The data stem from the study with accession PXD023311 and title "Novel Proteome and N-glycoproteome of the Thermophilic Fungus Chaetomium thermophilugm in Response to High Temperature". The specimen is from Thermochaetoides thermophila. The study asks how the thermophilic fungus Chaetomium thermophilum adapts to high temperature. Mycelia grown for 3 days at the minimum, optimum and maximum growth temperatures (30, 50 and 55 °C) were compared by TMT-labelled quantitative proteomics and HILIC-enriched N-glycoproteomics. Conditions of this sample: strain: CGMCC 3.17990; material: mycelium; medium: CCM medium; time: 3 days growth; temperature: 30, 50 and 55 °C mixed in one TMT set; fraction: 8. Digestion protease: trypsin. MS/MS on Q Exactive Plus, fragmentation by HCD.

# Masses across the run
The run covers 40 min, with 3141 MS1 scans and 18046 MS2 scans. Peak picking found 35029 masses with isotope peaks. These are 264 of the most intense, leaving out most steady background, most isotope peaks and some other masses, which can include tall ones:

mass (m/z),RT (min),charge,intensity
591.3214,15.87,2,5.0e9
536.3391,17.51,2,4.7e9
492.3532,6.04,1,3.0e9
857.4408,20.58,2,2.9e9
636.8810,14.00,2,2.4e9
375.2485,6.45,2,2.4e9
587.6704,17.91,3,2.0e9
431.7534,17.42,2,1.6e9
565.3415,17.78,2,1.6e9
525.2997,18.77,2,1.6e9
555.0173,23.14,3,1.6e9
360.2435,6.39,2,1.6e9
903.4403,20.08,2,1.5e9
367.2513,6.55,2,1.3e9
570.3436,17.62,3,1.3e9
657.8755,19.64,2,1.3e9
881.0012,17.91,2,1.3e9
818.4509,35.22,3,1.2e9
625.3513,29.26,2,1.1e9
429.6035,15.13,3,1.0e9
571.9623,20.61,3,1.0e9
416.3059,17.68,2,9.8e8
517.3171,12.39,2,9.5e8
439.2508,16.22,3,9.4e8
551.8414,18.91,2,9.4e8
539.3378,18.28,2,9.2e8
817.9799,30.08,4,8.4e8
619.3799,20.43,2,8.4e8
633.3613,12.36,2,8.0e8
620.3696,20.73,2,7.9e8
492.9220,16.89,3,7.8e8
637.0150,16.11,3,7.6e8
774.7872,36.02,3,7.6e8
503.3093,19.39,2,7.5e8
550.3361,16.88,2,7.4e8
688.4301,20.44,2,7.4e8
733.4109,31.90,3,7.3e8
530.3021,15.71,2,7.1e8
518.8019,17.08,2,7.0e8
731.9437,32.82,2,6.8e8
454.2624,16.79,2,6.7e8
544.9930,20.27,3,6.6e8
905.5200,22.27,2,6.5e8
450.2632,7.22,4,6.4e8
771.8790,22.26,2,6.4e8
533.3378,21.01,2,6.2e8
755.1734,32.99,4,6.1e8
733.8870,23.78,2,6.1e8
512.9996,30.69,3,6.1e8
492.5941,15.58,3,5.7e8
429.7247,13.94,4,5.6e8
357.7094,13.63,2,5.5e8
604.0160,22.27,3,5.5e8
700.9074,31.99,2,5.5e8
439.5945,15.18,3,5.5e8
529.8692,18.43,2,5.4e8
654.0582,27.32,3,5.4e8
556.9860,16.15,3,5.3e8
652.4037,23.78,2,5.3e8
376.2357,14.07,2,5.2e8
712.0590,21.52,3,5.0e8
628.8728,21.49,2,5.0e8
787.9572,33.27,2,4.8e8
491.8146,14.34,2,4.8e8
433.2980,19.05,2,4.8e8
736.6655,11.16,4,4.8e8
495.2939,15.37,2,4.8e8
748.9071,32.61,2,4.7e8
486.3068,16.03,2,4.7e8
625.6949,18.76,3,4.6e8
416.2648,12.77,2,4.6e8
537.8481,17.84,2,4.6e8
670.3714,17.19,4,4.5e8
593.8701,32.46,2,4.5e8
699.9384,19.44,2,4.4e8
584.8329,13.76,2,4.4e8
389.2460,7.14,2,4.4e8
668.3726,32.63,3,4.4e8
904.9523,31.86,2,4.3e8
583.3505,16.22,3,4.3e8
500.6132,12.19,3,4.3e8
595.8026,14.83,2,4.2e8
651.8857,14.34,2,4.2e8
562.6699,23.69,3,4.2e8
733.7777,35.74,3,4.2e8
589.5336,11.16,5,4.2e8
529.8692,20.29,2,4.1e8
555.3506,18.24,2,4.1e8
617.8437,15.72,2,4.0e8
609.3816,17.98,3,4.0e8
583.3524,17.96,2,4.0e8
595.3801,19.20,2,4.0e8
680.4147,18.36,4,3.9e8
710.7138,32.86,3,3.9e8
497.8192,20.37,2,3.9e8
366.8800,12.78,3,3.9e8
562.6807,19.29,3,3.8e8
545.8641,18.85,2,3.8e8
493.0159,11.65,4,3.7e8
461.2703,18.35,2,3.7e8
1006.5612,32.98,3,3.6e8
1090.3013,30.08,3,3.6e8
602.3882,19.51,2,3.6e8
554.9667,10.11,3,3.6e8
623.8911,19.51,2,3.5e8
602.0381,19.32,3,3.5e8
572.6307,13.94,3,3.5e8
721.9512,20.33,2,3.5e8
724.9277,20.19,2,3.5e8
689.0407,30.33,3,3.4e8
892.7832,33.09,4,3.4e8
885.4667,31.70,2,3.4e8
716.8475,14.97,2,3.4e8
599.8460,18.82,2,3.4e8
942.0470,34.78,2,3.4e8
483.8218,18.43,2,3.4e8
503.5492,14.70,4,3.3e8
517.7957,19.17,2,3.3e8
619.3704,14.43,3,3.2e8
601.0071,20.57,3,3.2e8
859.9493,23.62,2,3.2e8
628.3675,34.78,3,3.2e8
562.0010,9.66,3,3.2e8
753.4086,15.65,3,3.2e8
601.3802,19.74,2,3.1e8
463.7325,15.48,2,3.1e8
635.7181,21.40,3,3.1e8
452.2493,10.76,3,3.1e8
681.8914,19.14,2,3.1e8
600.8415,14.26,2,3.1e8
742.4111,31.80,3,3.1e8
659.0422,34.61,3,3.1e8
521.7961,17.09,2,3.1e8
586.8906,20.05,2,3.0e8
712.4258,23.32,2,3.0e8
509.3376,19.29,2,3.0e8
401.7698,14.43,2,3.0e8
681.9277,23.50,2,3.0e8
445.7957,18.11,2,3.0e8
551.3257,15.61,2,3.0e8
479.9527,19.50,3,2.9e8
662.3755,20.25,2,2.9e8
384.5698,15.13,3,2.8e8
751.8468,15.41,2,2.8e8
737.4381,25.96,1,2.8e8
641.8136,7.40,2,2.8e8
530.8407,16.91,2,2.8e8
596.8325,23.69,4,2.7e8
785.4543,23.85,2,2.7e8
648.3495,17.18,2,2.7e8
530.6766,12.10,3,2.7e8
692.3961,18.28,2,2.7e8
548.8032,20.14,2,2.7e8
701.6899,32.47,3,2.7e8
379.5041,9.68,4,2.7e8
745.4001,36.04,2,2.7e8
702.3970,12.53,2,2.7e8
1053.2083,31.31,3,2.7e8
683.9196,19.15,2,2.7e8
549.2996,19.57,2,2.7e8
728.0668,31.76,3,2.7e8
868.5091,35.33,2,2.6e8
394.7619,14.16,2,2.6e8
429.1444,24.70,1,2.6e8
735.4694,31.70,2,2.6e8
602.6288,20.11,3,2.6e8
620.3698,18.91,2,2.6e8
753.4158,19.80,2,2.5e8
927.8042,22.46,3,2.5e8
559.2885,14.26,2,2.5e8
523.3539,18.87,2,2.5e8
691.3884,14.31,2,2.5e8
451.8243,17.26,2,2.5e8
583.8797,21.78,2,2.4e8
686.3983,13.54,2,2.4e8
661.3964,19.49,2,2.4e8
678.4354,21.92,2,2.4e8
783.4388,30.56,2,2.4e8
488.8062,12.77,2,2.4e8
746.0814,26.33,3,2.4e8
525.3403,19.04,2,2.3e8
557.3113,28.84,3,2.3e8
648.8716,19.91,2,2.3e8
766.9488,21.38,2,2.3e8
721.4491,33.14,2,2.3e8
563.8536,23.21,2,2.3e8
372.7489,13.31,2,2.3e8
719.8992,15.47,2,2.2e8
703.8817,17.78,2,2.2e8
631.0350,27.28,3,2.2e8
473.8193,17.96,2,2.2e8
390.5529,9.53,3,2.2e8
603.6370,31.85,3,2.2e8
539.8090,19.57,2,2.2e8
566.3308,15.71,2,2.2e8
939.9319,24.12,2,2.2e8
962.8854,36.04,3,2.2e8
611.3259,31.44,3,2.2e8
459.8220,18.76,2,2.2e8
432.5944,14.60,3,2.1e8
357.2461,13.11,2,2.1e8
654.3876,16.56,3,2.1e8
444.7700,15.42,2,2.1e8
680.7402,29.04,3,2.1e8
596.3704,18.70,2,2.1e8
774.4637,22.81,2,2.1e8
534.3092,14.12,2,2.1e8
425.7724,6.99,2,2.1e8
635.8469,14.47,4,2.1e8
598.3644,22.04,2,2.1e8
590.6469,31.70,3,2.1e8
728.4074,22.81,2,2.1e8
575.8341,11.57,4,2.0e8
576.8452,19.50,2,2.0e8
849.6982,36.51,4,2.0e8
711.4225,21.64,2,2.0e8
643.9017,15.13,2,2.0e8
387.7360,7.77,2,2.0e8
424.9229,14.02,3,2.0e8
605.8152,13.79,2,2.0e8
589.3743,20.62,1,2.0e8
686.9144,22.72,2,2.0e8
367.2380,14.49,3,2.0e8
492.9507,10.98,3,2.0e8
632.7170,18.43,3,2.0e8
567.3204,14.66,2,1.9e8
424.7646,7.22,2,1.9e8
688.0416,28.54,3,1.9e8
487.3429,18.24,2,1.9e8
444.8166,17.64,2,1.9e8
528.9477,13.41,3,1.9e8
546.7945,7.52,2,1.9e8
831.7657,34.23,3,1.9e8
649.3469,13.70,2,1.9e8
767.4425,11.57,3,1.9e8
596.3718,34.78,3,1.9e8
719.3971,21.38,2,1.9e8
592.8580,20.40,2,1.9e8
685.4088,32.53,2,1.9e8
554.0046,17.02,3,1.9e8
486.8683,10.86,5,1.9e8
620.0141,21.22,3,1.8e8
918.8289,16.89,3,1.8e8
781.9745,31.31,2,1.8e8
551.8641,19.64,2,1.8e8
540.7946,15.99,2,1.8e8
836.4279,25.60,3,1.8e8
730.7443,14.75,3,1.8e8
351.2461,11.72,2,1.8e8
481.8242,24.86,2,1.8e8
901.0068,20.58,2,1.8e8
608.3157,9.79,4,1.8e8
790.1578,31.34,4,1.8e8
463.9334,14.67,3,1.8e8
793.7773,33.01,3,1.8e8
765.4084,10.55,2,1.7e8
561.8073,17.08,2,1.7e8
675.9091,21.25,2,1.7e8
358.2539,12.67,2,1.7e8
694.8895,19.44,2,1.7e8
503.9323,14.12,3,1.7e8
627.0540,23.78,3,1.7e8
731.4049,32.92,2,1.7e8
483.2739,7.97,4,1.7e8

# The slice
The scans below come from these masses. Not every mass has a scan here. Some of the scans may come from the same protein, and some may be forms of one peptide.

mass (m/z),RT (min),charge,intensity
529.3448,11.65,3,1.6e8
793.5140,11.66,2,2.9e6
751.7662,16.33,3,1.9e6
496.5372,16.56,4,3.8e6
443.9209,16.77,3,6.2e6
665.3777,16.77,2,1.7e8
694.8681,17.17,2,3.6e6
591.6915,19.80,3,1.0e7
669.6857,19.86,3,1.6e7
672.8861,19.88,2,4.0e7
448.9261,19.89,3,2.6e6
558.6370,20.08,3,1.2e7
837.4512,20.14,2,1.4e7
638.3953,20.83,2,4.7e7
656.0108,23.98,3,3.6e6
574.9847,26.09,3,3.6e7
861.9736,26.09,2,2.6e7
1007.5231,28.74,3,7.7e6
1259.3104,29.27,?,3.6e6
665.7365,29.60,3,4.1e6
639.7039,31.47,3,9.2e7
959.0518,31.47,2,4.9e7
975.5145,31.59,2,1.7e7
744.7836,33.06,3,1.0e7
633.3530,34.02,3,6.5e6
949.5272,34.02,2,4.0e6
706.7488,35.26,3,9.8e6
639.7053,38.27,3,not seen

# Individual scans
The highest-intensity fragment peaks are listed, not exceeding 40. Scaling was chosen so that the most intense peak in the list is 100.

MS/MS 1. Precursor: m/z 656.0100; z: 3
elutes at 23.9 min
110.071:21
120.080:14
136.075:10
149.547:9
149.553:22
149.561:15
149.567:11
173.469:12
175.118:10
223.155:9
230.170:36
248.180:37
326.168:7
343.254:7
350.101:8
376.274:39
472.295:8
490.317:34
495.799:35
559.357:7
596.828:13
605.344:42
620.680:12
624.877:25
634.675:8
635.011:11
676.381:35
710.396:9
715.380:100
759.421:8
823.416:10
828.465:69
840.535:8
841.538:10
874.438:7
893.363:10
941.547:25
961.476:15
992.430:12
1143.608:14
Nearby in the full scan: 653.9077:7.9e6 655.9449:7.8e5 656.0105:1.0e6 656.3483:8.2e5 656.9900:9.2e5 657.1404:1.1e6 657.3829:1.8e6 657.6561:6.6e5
Leading candidate: (tmt)-LEQDILSDM(ox)ADNK(tmt) - secure, 99%
What each peak is: 376.274 [y1] | 490.317 [y2] | 605.344 [y3] | 676.381 [y4] | 823.416 [y5] | 343.254 [b1] | 472.295 [b2] | 715.380 [b4] | 828.465 [b5] | 941.547 [b6] | 1143.608 [b8] | 759.421 [y5-CH4SO] | 874.438 [y6-CH4SO] | 961.476 [y7-CH4SO] | 634.675 [p-CH4SO^3+] | 350.101 [int SDM(ox)] | 230.170 [intact tag] | 635.011 [p-CH4SO^3+ 13C]

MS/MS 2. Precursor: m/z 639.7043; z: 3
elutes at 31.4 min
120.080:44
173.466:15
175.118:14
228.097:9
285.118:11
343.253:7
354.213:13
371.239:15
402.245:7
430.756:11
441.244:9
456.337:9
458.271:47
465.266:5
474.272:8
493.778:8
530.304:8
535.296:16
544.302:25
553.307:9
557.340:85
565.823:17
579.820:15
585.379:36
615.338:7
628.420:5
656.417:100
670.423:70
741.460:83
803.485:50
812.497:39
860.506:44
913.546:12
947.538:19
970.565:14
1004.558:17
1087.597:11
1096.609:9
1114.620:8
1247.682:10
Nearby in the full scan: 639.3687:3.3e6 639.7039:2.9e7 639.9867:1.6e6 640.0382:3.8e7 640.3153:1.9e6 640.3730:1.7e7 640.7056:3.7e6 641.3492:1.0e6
Leading candidate: (tmt)-LIEAFGSGTAAIVSPVR - secure, 99%
What each peak is: 175.118 [y1] | 371.239 [y3] | 458.271 [y4] | 557.340 [y5] | 670.423 [y6] | 741.460 [y7] | 812.497 [y8] | 913.546 [y9] | 970.565 [y10] | 1114.620 [y12] | 343.253 [b1] | 456.337 [b2] | 585.379 [b3] | 656.417 [b4] | 803.485 [b5] | 860.506 [b6] | 947.538 [b7] | 1004.558 [b8] | 1247.682 [b11] | 354.213 [y3-NH3] | 441.244 [y4-NH3] | 1096.609 [y12-H2O] | 1087.597 [b9-H2O] | 628.420 [a4] | 120.080 [F immonium]

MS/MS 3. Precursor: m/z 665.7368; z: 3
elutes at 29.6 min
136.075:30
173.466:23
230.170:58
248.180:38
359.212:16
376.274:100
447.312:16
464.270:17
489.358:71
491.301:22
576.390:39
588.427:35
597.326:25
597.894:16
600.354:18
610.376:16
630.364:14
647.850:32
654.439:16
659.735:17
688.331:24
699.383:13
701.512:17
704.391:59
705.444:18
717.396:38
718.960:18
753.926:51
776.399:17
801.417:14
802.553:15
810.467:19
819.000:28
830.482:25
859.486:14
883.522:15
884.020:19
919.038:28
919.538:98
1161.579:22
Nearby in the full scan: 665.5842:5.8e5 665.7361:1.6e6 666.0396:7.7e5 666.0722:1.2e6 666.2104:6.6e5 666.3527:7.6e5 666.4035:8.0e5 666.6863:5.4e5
Leading candidate: unidentified

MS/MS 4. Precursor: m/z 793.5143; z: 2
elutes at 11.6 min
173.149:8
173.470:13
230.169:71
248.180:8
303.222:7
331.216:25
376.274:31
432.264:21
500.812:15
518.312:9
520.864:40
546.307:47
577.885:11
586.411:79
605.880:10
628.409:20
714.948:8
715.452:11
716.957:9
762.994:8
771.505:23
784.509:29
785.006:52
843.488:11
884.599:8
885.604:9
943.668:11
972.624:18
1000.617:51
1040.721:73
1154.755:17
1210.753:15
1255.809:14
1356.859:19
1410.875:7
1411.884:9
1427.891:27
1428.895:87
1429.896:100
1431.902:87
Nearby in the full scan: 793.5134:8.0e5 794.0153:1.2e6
Leading candidate: (tmt)-TTNPK(tmt)PLK(tmt) - secure, 99%
What each peak is: 376.274 [y1] | 586.411 [y3] | 943.668 [y4] | 1040.721 [y5] | 520.864 [y5^2+] | 1154.755 [y6] | 577.885 [y6^2+] | 1255.809 [y7] | 628.409 [y7^2+] | 331.216 [b1] | 432.264 [b2] | 546.307 [b3] | 1000.617 [b5] | 500.812 [b5^2+] | 1210.753 [b7] | 605.880 [b7^2+] | 303.222 [a1] | 518.312 [a3] | 972.624 [a5] | 784.509 [p-H2O^2+] | 785.006 [p-NH3^2+] | 230.169 [intact tag]

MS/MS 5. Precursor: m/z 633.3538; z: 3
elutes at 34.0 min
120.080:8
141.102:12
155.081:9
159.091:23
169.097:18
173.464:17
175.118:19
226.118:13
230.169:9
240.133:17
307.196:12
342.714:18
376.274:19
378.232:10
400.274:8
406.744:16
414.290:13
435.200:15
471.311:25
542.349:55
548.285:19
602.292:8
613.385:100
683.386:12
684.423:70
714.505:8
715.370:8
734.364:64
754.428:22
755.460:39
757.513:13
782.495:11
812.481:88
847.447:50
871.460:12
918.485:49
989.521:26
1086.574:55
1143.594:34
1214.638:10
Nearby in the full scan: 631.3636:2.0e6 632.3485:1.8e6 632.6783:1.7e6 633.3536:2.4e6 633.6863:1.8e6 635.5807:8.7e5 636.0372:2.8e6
Leading candidate: (tmt)-GLAAAAAGPAALWLMER - secure, 99%
What each peak is: 175.118 [y1] | 435.200 [y3] | 548.285 [y4] | 734.364 [y5] | 847.447 [y6] | 918.485 [y7] | 989.521 [y8] | 1086.574 [y9] | 1143.594 [y10] | 1214.638 [y11] | 400.274 [b2] | 471.311 [b3] | 542.349 [b4] | 613.385 [b5] | 684.423 [b6] | 755.460 [b7] | 812.481 [b8] | 141.102 [int PA-CO] | 155.081 [int GP] | 169.097 [int PA] | 226.118 [int AGP] | 240.133 [int PAA] | 159.091 [W immonium] | 230.169 [intact tag]

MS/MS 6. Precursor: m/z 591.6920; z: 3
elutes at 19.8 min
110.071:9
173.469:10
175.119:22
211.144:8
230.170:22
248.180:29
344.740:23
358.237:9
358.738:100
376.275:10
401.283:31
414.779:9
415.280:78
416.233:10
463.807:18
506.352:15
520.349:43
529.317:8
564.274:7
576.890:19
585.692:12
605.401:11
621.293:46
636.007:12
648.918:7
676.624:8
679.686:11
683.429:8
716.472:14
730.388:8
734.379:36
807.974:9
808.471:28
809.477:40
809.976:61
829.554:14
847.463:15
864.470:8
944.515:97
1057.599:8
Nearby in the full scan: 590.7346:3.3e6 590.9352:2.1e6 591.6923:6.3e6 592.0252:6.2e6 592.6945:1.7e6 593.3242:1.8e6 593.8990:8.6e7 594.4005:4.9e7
Leading candidate: (tmt)-K(tmt)EIPLLGSSAGSR - secure, 99%
What each peak is: 175.119 [y1] | 564.274 [y6] | 621.293 [y7] | 734.379 [y8] | 847.463 [y9] | 944.515 [y10] | 1057.599 [y11] | 716.472 [b2] | 358.738 [b2^2+] | 829.554 [b3] | 415.280 [b3^2+] | 463.807 [b4^2+] | 520.349 [b5^2+] | 576.890 [b6^2+] | 605.401 [b7^2+] | 648.918 [b8^2+] | 683.429 [b9-H2O^2+] | 585.692 [p-H2O^3+] | 211.144 [int IP] | 230.170 [intact tag]

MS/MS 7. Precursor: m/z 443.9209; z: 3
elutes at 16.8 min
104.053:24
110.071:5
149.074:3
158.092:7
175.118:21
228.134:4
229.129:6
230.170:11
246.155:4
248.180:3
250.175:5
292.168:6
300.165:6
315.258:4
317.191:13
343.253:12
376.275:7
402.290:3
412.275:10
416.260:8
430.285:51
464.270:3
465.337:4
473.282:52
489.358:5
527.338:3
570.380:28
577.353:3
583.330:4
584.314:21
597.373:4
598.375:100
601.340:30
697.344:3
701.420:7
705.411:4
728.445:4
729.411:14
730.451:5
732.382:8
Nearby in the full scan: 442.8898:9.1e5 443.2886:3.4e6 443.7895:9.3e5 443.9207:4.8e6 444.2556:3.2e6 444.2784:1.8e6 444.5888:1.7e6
Leading candidate: (tmt)-LSPAMQGVAAR - secure, 99%
What each peak is: 175.118 [y1] | 246.155 [y2] | 317.191 [y3] | 416.260 [y4] | 473.282 [y5] | 601.340 [y6] | 732.382 [y7] | 343.253 [b1] | 430.285 [b2] | 527.338 [b3] | 598.375 [b4] | 729.411 [b5] | 158.092 [y1-NH3] | 229.129 [y2-NH3] | 300.165 [y3-NH3] | 584.314 [y6-NH3] | 412.275 [b2-H2O] | 315.258 [a1] | 402.290 [a2] | 570.380 [a4] | 701.420 [a5] | 228.134 [int GVA] | 104.053 [M immonium] | 230.170 [intact tag]

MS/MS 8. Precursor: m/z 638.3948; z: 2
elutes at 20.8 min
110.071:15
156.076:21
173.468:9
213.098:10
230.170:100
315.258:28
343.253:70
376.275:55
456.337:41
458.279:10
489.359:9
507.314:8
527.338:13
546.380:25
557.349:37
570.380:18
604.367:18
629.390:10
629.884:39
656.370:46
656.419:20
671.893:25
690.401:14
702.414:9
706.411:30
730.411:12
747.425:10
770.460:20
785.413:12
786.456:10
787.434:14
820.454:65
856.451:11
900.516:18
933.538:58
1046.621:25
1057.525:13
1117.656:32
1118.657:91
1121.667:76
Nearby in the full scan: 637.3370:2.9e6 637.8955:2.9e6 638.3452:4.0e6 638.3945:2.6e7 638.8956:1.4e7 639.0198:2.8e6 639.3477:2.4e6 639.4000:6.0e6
Leading candidate: (tmt)-LINC(cam)GLK(tmt) - secure, 99%
What each peak is: 376.275 [y1] | 489.359 [y2] | 546.380 [y3] | 706.411 [y4] | 820.454 [y5] | 933.538 [y6] | 343.253 [b1] | 456.337 [b2] | 570.380 [b3] | 730.411 [b4] | 787.434 [b5] | 900.516 [b6] | 315.258 [a1] | 702.414 [a4] | 629.390 [p-H2O^2+] | 629.884 [p-NH3^2+] | 230.170 [intact tag]

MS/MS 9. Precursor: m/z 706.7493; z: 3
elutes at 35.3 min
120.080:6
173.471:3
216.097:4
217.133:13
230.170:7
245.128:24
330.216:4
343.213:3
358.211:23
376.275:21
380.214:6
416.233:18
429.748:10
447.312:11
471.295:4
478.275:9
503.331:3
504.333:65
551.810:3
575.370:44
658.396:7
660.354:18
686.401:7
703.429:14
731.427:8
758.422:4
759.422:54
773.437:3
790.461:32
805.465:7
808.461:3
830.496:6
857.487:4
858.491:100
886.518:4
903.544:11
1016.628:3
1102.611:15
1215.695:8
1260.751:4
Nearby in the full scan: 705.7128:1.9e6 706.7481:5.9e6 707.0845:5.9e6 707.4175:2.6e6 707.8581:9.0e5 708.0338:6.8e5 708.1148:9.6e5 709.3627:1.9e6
Leading candidate: (tmt)-ADPFVVPFLLSQAGAK(tmt) - secure, 99%
What each peak is: 376.275 [y1] | 447.312 [y2] | 504.333 [y3] | 575.370 [y4] | 703.429 [y5] | 790.461 [y6] | 903.544 [y7] | 1016.628 [y8] | 1260.751 [y10] | 416.233 [b2] | 660.354 [b4] | 759.422 [b5] | 858.491 [b6] | 1102.611 [b8] | 1215.695 [b9] | 686.401 [y5-NH3] | 773.437 [y6-NH3] | 886.518 [y7-NH3] | 731.427 [a5] | 830.496 [a6] | 216.097 [int SQ] | 217.133 [int PF-CO] | 245.128 [int PF] | 358.211 [int PFL] | 471.295 [int PFLL] | 120.080 [F immonium] | 230.170 [intact tag]

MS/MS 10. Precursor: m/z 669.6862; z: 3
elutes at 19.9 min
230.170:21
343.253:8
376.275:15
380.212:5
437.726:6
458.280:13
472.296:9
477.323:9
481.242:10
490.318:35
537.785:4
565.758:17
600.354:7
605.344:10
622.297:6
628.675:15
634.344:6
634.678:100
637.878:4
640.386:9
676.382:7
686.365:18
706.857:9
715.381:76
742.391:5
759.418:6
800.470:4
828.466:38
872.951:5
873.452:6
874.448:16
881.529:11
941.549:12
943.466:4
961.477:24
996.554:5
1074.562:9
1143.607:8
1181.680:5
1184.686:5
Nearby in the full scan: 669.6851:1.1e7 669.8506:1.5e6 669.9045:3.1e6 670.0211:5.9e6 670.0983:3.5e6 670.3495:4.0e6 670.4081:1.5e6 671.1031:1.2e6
Compared with scan 1, this peptide measures about 41.03 Da heavier. Recurring here: scan 1's b4, b5, b6, b8, y1, y2, y3 and y4.
Leading candidate: (tmt)-LEQDILSDM(cam)ADNK(tmt) - probable, 85%; (tmt)-LEQDILSD(cam)MADNK(tmt) - outside chance, 5%
What each peak is, assuming the first: 376.275 [y1] | 490.318 [y2] | 605.344 [y3] | 676.382 [y4] | 343.253 [b1] | 472.296 [b2] | 600.354 [b3] | 715.381 [b4] | 828.466 [b5] | 941.549 [b6] | 1143.607 [b8] | 800.470 [a5] | 230.170 [intact tag]

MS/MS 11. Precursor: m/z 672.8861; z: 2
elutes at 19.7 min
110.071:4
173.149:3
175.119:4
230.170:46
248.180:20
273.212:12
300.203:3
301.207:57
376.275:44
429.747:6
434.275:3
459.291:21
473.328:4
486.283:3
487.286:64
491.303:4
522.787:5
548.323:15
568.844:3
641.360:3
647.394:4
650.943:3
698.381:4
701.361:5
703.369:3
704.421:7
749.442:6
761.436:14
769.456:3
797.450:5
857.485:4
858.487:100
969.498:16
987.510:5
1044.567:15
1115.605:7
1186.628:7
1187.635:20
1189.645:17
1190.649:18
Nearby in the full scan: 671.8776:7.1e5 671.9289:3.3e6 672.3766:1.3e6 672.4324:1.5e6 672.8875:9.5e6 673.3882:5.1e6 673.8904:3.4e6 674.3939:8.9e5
Leading candidate: (tmt)-AWPGGVGDK(tmt) - secure, 99%
What each peak is: 376.275 [y1] | 491.303 [y2] | 548.323 [y3] | 647.394 [y4] | 761.436 [y6] | 858.487 [y7] | 429.747 [y7^2+] | 1044.567 [y8] | 522.787 [y8^2+] | 301.207 [b1] | 487.286 [b2] | 641.360 [b4] | 698.381 [b5] | 797.450 [b6] | 969.498 [b8] | 273.212 [a1] | 459.291 [a2] | 769.456 [a6] | 230.170 [intact tag]

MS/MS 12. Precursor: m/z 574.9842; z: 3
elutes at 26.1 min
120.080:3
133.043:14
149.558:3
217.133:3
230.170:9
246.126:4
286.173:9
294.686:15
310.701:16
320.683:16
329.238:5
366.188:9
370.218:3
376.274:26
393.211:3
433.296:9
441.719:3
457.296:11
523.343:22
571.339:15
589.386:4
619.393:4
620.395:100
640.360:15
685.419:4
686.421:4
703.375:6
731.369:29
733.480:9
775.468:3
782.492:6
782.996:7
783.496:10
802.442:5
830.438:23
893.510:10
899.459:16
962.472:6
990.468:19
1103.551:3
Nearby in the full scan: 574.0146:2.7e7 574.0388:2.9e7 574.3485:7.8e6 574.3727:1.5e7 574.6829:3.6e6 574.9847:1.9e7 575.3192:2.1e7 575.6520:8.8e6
Leading candidate: (tmt)-VQNC(cam)VC(cam)LPFK(tmt) - secure, 99%
What each peak is: 376.274 [y1] | 523.343 [y2] | 620.395 [y3] | 310.701 [y3^2+] | 733.480 [y4] | 893.510 [y5] | 329.238 [b1] | 457.296 [b2] | 571.339 [b3] | 731.369 [b4] | 830.438 [b5] | 990.468 [b6] | 1103.551 [b7] | 703.375 [a4] | 802.442 [a5] | 962.472 [a6] | 120.080 [F immonium] | 133.043 [C(cam) immonium] | 230.170 [intact tag]

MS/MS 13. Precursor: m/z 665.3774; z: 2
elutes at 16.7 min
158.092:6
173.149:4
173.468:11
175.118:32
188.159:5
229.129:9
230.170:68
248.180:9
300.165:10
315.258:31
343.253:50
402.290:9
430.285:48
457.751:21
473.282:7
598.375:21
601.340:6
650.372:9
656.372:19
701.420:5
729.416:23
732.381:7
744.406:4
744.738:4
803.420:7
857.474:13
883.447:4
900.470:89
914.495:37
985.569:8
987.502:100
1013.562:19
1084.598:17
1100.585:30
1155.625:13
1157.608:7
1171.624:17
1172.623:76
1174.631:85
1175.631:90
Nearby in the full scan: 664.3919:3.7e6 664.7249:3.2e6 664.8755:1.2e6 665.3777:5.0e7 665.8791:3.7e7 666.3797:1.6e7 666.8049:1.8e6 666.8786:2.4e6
The same neutral mass as scan 7, in a different charge state and at about the same time. Shared peaks include scan 7's b1, b2, b4, b5, y1, y5, y6 and y7.
Leading candidate: (tmt)-LSPAMQGVAAR - secure, 99%
What each peak is: 175.118 [y1] | 473.282 [y5] | 601.340 [y6] | 732.381 [y7] | 803.420 [y8] | 900.470 [y9] | 987.502 [y10] | 343.253 [b1] | 430.285 [b2] | 598.375 [b4] | 729.416 [b5] | 857.474 [b6] | 914.495 [b7] | 1013.562 [b8] | 1084.598 [b9] | 158.092 [y1-NH3] | 229.129 [y2-NH3] | 300.165 [y3-NH3] | 883.447 [y9-NH3] | 315.258 [a1] | 402.290 [a2] | 701.420 [a5] | 985.569 [a8] | 656.372 [p-H2O^2+] | 230.170 [intact tag]

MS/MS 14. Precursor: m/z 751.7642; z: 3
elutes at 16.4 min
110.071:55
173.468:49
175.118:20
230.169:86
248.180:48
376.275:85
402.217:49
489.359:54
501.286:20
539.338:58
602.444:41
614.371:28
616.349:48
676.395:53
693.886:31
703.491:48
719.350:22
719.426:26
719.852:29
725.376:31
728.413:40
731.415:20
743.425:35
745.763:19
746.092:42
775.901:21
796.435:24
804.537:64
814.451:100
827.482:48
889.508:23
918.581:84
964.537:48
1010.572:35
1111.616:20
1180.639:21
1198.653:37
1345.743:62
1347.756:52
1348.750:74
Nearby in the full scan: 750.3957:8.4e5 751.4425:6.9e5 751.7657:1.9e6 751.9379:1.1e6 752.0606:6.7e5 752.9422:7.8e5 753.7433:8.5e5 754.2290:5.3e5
Leading candidate: (tmt)-VEGTPTPVTSHNTTIIK(tmt) - secure, 99%
What each peak is: 376.275 [y1] | 489.359 [y2] | 602.444 [y3] | 703.491 [y4] | 804.537 [y5] | 918.581 [y6] | 616.349 [b4] | 814.451 [b6] | 1010.572 [b8] | 1111.616 [b9] | 1198.653 [b10] | 725.376 [b12^2+] | 775.901 [b13^2+] | 889.508 [y15-H2O^2+] | 796.435 [b6-H2O] | 1180.639 [b10-H2O] | 745.763 [p-H2O^3+] | 746.092 [p-NH3^3+] | 110.071 [H immonium] | 230.169 [intact tag]
Another precursor seems to contribute: (tmt)-GDVINVHYK(tmt), 2+, precursor 751.94. Ions: 402.217 [b2] | 501.286 [b3] | 539.338 [y2] | 614.371 [b4] | 676.395 [y3] | 728.413 [b5] | 827.482 [b6] | 964.537 [b7]

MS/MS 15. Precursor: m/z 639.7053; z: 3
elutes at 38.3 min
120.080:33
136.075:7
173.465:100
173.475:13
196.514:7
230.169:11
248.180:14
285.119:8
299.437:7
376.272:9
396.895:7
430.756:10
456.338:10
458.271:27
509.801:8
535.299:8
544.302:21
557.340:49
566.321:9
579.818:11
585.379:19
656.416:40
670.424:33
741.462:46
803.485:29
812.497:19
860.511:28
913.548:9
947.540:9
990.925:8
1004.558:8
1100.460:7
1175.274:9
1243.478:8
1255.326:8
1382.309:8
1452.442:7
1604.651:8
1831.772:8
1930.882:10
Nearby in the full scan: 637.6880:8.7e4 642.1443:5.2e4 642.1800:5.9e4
The same precursor as scan 2, but 7 min later. Recurring here: that scan's b7, b8, y4, y5, y6, y7, y8 and y9.
Leading candidate: (tmt)-LIEAFGSGTAAIVSPVR - secure, 99%
What each peak is: 458.271 [y4] | 557.340 [y5] | 670.424 [y6] | 741.462 [y7] | 812.497 [y8] | 913.548 [y9] | 456.338 [b2] | 585.379 [b3] | 656.416 [b4] | 803.485 [b5] | 860.511 [b6] | 947.540 [b7] | 1004.558 [b8] | 120.080 [F immonium] | 230.169 [intact tag]

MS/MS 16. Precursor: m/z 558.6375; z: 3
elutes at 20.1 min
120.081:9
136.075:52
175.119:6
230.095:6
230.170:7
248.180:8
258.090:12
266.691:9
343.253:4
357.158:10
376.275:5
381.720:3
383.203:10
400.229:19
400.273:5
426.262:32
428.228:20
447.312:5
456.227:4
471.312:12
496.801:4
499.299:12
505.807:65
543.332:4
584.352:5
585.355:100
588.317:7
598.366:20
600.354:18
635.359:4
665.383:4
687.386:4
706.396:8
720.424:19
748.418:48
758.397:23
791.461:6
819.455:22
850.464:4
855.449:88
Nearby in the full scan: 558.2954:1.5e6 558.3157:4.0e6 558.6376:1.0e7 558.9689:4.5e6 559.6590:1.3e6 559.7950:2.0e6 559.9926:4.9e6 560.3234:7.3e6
Leading candidate: (tmt)-LGANYAPC(cam)VVPQR - secure, 99%
What each peak is: 175.119 [y1] | 400.229 [y3] | 499.299 [y4] | 598.366 [y5] | 758.397 [y6] | 855.449 [y7] | 428.228 [y7^2+] | 343.253 [b1] | 400.273 [b2] | 471.312 [b3] | 585.355 [b4] | 748.418 [b5] | 819.455 [b6] | 383.203 [y3-NH3] | 720.424 [a5] | 791.461 [a6] | 230.095 [int PC(cam)-CO] | 258.090 [int PC(cam)] | 357.158 [int PC(cam)V] | 456.227 [int PC(cam)VV] | 136.075 [Y immonium] | 230.170 [intact tag]

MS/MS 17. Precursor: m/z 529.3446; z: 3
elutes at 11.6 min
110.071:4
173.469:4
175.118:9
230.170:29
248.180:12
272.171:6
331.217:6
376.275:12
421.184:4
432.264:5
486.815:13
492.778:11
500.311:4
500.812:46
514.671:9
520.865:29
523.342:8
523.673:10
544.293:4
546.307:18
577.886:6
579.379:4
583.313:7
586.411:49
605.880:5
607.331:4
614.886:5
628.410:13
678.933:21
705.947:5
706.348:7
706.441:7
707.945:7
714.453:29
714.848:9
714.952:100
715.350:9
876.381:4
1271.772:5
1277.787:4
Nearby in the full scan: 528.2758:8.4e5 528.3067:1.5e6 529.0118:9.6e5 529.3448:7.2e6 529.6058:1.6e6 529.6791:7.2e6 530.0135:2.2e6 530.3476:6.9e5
The same neutral mass as scan 4, at another charge and at about the same time. Recurring here: that scan's b3, b5^2+, b7^2+, y1, y3, y5^2+, y6^2+ and y7^2+.
Leading candidate: (tmt)-TTNPK(tmt)PLK(tmt) - secure, 99%
What each peak is: 376.275 [y1] | 586.411 [y3] | 520.865 [y5^2+] | 577.886 [y6^2+] | 628.410 [y7^2+] | 331.217 [b1] | 432.264 [b2] | 546.307 [b3] | 500.812 [b5^2+] | 605.880 [b7^2+] | 523.342 [p-H2O^3+] | 523.673 [p-NH3^3+] | 230.170 [intact tag]

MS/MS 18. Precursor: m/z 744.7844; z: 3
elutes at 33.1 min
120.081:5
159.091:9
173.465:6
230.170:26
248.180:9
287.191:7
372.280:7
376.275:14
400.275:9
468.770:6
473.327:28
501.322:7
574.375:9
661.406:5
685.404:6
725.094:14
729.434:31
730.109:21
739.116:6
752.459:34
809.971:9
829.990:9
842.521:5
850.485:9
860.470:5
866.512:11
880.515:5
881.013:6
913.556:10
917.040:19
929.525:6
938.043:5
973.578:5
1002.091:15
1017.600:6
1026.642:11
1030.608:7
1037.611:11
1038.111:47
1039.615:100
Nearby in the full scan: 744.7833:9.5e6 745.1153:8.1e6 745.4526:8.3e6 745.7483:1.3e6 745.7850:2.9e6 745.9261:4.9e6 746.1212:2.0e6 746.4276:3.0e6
Leading candidate: unknown

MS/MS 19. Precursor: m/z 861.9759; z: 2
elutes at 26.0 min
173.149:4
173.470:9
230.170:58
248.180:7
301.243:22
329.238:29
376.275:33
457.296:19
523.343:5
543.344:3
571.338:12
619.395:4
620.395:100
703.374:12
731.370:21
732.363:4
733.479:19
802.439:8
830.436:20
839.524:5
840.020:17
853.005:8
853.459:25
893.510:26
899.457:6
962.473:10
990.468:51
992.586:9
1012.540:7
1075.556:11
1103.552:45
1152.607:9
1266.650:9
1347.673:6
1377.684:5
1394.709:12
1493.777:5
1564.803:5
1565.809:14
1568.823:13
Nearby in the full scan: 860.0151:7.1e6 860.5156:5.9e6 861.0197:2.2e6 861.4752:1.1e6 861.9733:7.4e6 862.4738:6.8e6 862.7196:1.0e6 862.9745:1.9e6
The same neutral mass as scan 12, in a different charge state and at about the same time. The peaks in common include that scan's b5, b6, b7, y1, y2, y3, y4 and y5.
Leading candidate: (tmt)-VQNC(cam)VC(cam)LPFK(tmt) - secure, 99%
What each peak is: 376.275 [y1] | 523.343 [y2] | 620.395 [y3] | 733.479 [y4] | 893.510 [y5] | 992.586 [y6] | 1152.607 [y7] | 1266.650 [y8] | 1394.709 [y9] | 329.238 [b1] | 457.296 [b2] | 571.338 [b3] | 731.370 [b4] | 830.436 [b5] | 990.468 [b6] | 1103.552 [b7] | 1347.673 [b9] | 1377.684 [y9-NH3] | 301.243 [a1] | 543.344 [a3] | 703.374 [a4] | 802.439 [a5] | 962.473 [a6] | 1075.556 [a7] | 853.459 [p-NH3^2+] | 230.170 [intact tag]

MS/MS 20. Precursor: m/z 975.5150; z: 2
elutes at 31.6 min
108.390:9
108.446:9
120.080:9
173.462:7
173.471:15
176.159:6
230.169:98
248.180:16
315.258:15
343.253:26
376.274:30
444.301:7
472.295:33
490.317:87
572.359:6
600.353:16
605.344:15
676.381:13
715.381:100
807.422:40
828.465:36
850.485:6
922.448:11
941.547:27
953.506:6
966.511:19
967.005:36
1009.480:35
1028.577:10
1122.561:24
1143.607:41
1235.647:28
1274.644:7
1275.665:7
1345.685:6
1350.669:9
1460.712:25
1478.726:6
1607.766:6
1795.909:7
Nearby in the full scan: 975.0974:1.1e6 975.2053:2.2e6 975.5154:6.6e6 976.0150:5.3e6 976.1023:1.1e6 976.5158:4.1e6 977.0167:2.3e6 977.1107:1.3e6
Compared with scan 10, this peptide measures about 57.02 Da lighter. Recurring here: that scan's b4, b5, b6, b8, y1, y2, y3 and y4.
Leading candidate: (tmt)-LEQDILSDMADNK(tmt) - secure, 99%
What each peak is: 376.274 [y1] | 490.317 [y2] | 605.344 [y3] | 676.381 [y4] | 807.422 [y5] | 922.448 [y6] | 1009.480 [y7] | 1122.561 [y8] | 1235.647 [y9] | 1350.669 [y10] | 1478.726 [y11] | 1607.766 [y12] | 343.253 [b1] | 472.295 [b2] | 600.353 [b3] | 715.381 [b4] | 828.465 [b5] | 941.547 [b6] | 1028.577 [b7] | 1143.607 [b8] | 1274.644 [b9] | 1345.685 [b10] | 1460.712 [b11] | 315.258 [a1] | 444.301 [a2] | 572.359 [a3] | 966.511 [p-H2O^2+] | 967.005 [p-NH3^2+] | 230.169 [intact tag]

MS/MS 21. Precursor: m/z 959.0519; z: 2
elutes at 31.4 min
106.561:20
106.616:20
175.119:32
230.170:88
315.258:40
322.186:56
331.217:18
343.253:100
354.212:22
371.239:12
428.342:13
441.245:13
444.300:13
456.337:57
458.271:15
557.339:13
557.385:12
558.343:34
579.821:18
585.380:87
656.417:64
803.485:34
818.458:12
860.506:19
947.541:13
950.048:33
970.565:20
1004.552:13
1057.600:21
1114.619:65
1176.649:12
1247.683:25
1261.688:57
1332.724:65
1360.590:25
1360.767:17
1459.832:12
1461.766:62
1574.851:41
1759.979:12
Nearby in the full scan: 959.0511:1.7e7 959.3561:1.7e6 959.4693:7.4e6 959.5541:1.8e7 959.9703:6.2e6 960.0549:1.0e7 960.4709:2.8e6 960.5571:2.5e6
The same neutral mass as scan 2, in a different charge state and at about the same time. Shared peaks include scan 2's b8, b11, y1, y3, y4, y5, y10 and y12.
Leading candidate: (tmt)-LIEAFGSGTAAIVSPVR - secure, 99%
What each peak is: 175.119 [y1] | 371.239 [y3] | 458.271 [y4] | 557.339 [y5] | 970.565 [y10] | 1057.600 [y11] | 1114.619 [y12] | 1261.688 [y13] | 1332.724 [y14] | 1461.766 [y15] | 1574.851 [y16] | 343.253 [b1] | 456.337 [b2] | 585.380 [b3] | 656.417 [b4] | 803.485 [b5] | 860.506 [b6] | 947.541 [b7] | 1004.552 [b8] | 1176.649 [b10] | 1247.683 [b11] | 1360.767 [b12] | 1459.832 [b13] | 354.212 [y3-NH3] | 441.245 [y4-NH3] | 315.258 [a1] | 428.342 [a2] | 557.385 [a3] | 950.048 [p-H2O^2+] | 230.170 [intact tag]

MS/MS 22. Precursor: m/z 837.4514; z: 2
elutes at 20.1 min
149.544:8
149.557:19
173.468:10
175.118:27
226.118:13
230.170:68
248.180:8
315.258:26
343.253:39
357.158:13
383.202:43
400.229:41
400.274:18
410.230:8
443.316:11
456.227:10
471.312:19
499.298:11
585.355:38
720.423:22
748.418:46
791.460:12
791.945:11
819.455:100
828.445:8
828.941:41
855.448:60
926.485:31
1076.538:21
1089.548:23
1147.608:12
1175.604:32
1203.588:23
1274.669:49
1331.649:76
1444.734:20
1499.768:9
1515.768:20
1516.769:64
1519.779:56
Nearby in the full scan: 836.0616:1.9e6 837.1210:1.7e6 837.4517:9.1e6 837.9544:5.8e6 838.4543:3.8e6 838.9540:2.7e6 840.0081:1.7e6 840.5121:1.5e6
The same neutral mass as scan 16, at another charge and at about the same time. Shared peaks include that scan's b3, b4, b5, b6, y1, y3, y4 and y7.
Leading candidate: (tmt)-LGANYAPC(cam)VVPQR - secure, 99%
What each peak is: 175.118 [y1] | 400.229 [y3] | 499.298 [y4] | 855.448 [y7] | 926.485 [y8] | 1089.548 [y9] | 1203.588 [y10] | 1331.649 [y12] | 343.253 [b1] | 400.274 [b2] | 471.312 [b3] | 585.355 [b4] | 748.418 [b5] | 819.455 [b6] | 1076.538 [b8] | 1175.604 [b9] | 1274.669 [b10] | 383.202 [y3-NH3] | 315.258 [a1] | 443.316 [a3] | 720.423 [a5] | 791.460 [a6] | 1147.608 [a9] | 828.445 [p-H2O^2+] | 828.941 [p-NH3^2+] | 226.118 [int PQ] | 357.158 [int PC(cam)V] | 456.227 [int PC(cam)VV] | 230.170 [intact tag]

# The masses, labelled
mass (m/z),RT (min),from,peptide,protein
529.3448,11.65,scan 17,(tmt)-TTNPK(tmt)PLK(tmt),Branched-chain-amino-acid aminotransferase (G0SAN1)
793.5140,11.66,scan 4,(tmt)-TTNPK(tmt)PLK(tmt),Branched-chain-amino-acid aminotransferase (G0SAN1)
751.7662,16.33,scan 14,(tmt)-VEGTPTPVTSHNTTIIK(tmt),Mannose-1-phosphate guanyltransferase (G0SEJ5)
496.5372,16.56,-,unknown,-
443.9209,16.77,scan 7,(tmt)-LSPAMQGVAAR,NADH-ubiquinone oxidoreductase-like protein (G0S0S8)
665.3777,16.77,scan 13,(tmt)-LSPAMQGVAAR,NADH-ubiquinone oxidoreductase-like protein (G0S0S8)
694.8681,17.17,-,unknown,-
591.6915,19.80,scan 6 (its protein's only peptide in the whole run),(tmt)-K(tmt)EIPLLGSSAGSR,NDT80 domain-containing protein (G0SG81) (rests on one peptide)
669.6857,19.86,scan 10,(tmt)-LEQDILSDM(cam)ADNK(tmt) (site uncertain),Mannose-1-phosphate guanyltransferase (G0SEJ5)
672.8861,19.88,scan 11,(tmt)-AWPGGVGDK(tmt),Branched-chain-amino-acid aminotransferase (G0SAN1)
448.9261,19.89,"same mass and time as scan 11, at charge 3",(tmt)-AWPGGVGDK(tmt),Branched-chain-amino-acid aminotransferase (G0SAN1)
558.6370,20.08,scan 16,(tmt)-LGANYAPC(cam)VVPQR,Branched-chain-amino-acid aminotransferase (G0SAN1)
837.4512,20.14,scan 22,(tmt)-LGANYAPC(cam)VVPQR,Branched-chain-amino-acid aminotransferase (G0SAN1)
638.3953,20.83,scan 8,(tmt)-LINC(cam)GLK(tmt),Branched-chain-amino-acid aminotransferase (G0SAN1)
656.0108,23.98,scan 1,(tmt)-LEQDILSDM(ox)ADNK(tmt),Mannose-1-phosphate guanyltransferase (G0SEJ5)
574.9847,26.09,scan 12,(tmt)-VQNC(cam)VC(cam)LPFK(tmt),Mannose-1-phosphate guanyltransferase (G0SEJ5)
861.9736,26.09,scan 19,(tmt)-VQNC(cam)VC(cam)LPFK(tmt),Mannose-1-phosphate guanyltransferase (G0SEJ5)
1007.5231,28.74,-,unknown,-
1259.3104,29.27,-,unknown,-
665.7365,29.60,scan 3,unknown,-
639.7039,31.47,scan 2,(tmt)-LIEAFGSGTAAIVSPVR,Branched-chain-amino-acid aminotransferase (G0SAN1)
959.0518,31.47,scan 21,(tmt)-LIEAFGSGTAAIVSPVR,Branched-chain-amino-acid aminotransferase (G0SAN1)
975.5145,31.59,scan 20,(tmt)-LEQDILSDMADNK(tmt),Mannose-1-phosphate guanyltransferase (G0SEJ5)
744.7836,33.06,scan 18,unknown,-
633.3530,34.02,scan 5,(tmt)-GLAAAAAGPAALWLMER,NADH-ubiquinone oxidoreductase-like protein (G0S0S8)
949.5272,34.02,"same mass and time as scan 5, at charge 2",(tmt)-GLAAAAAGPAALWLMER,NADH-ubiquinone oxidoreductase-like protein (G0S0S8)
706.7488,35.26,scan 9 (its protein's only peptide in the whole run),(tmt)-ADPFVVPFLLSQAGAK(tmt),Phytocyanin domain-containing protein (G0S736) (rests on one peptide)
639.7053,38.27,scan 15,(tmt)-LIEAFGSGTAAIVSPVR,Branched-chain-amino-acid aminotransferase (G0SAN1)

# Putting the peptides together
- Scans 1, 10, 12, 14, 19 and 20: 3 peptides of Mannose-1-phosphate guanyltransferase (CTHT_0063970, G0SEJ5, Chaetomium thermophilum). These scans cover residues 253-265, 381-397 and 420-429 of its 441 residues.
- Scans 2, 4, 8, 11, 15, 16, 17, 21 and 22: 5 peptides of Branched-chain-amino-acid aminotransferase (CTHT_0042870, G0SAN1, Chaetomium thermophilum). These scans cover residues 59-66, 236-244, 246-258, 352-368 and 376-382 of its 414 residues.
- Scans 5, 7 and 13: 2 peptides of NADH-ubiquinone oxidoreductase-like protein (CTHT_0011100, G0S0S8, Chaetomium thermophilum). These scans cover residues 44-60 and 131-141 of its 191 residues.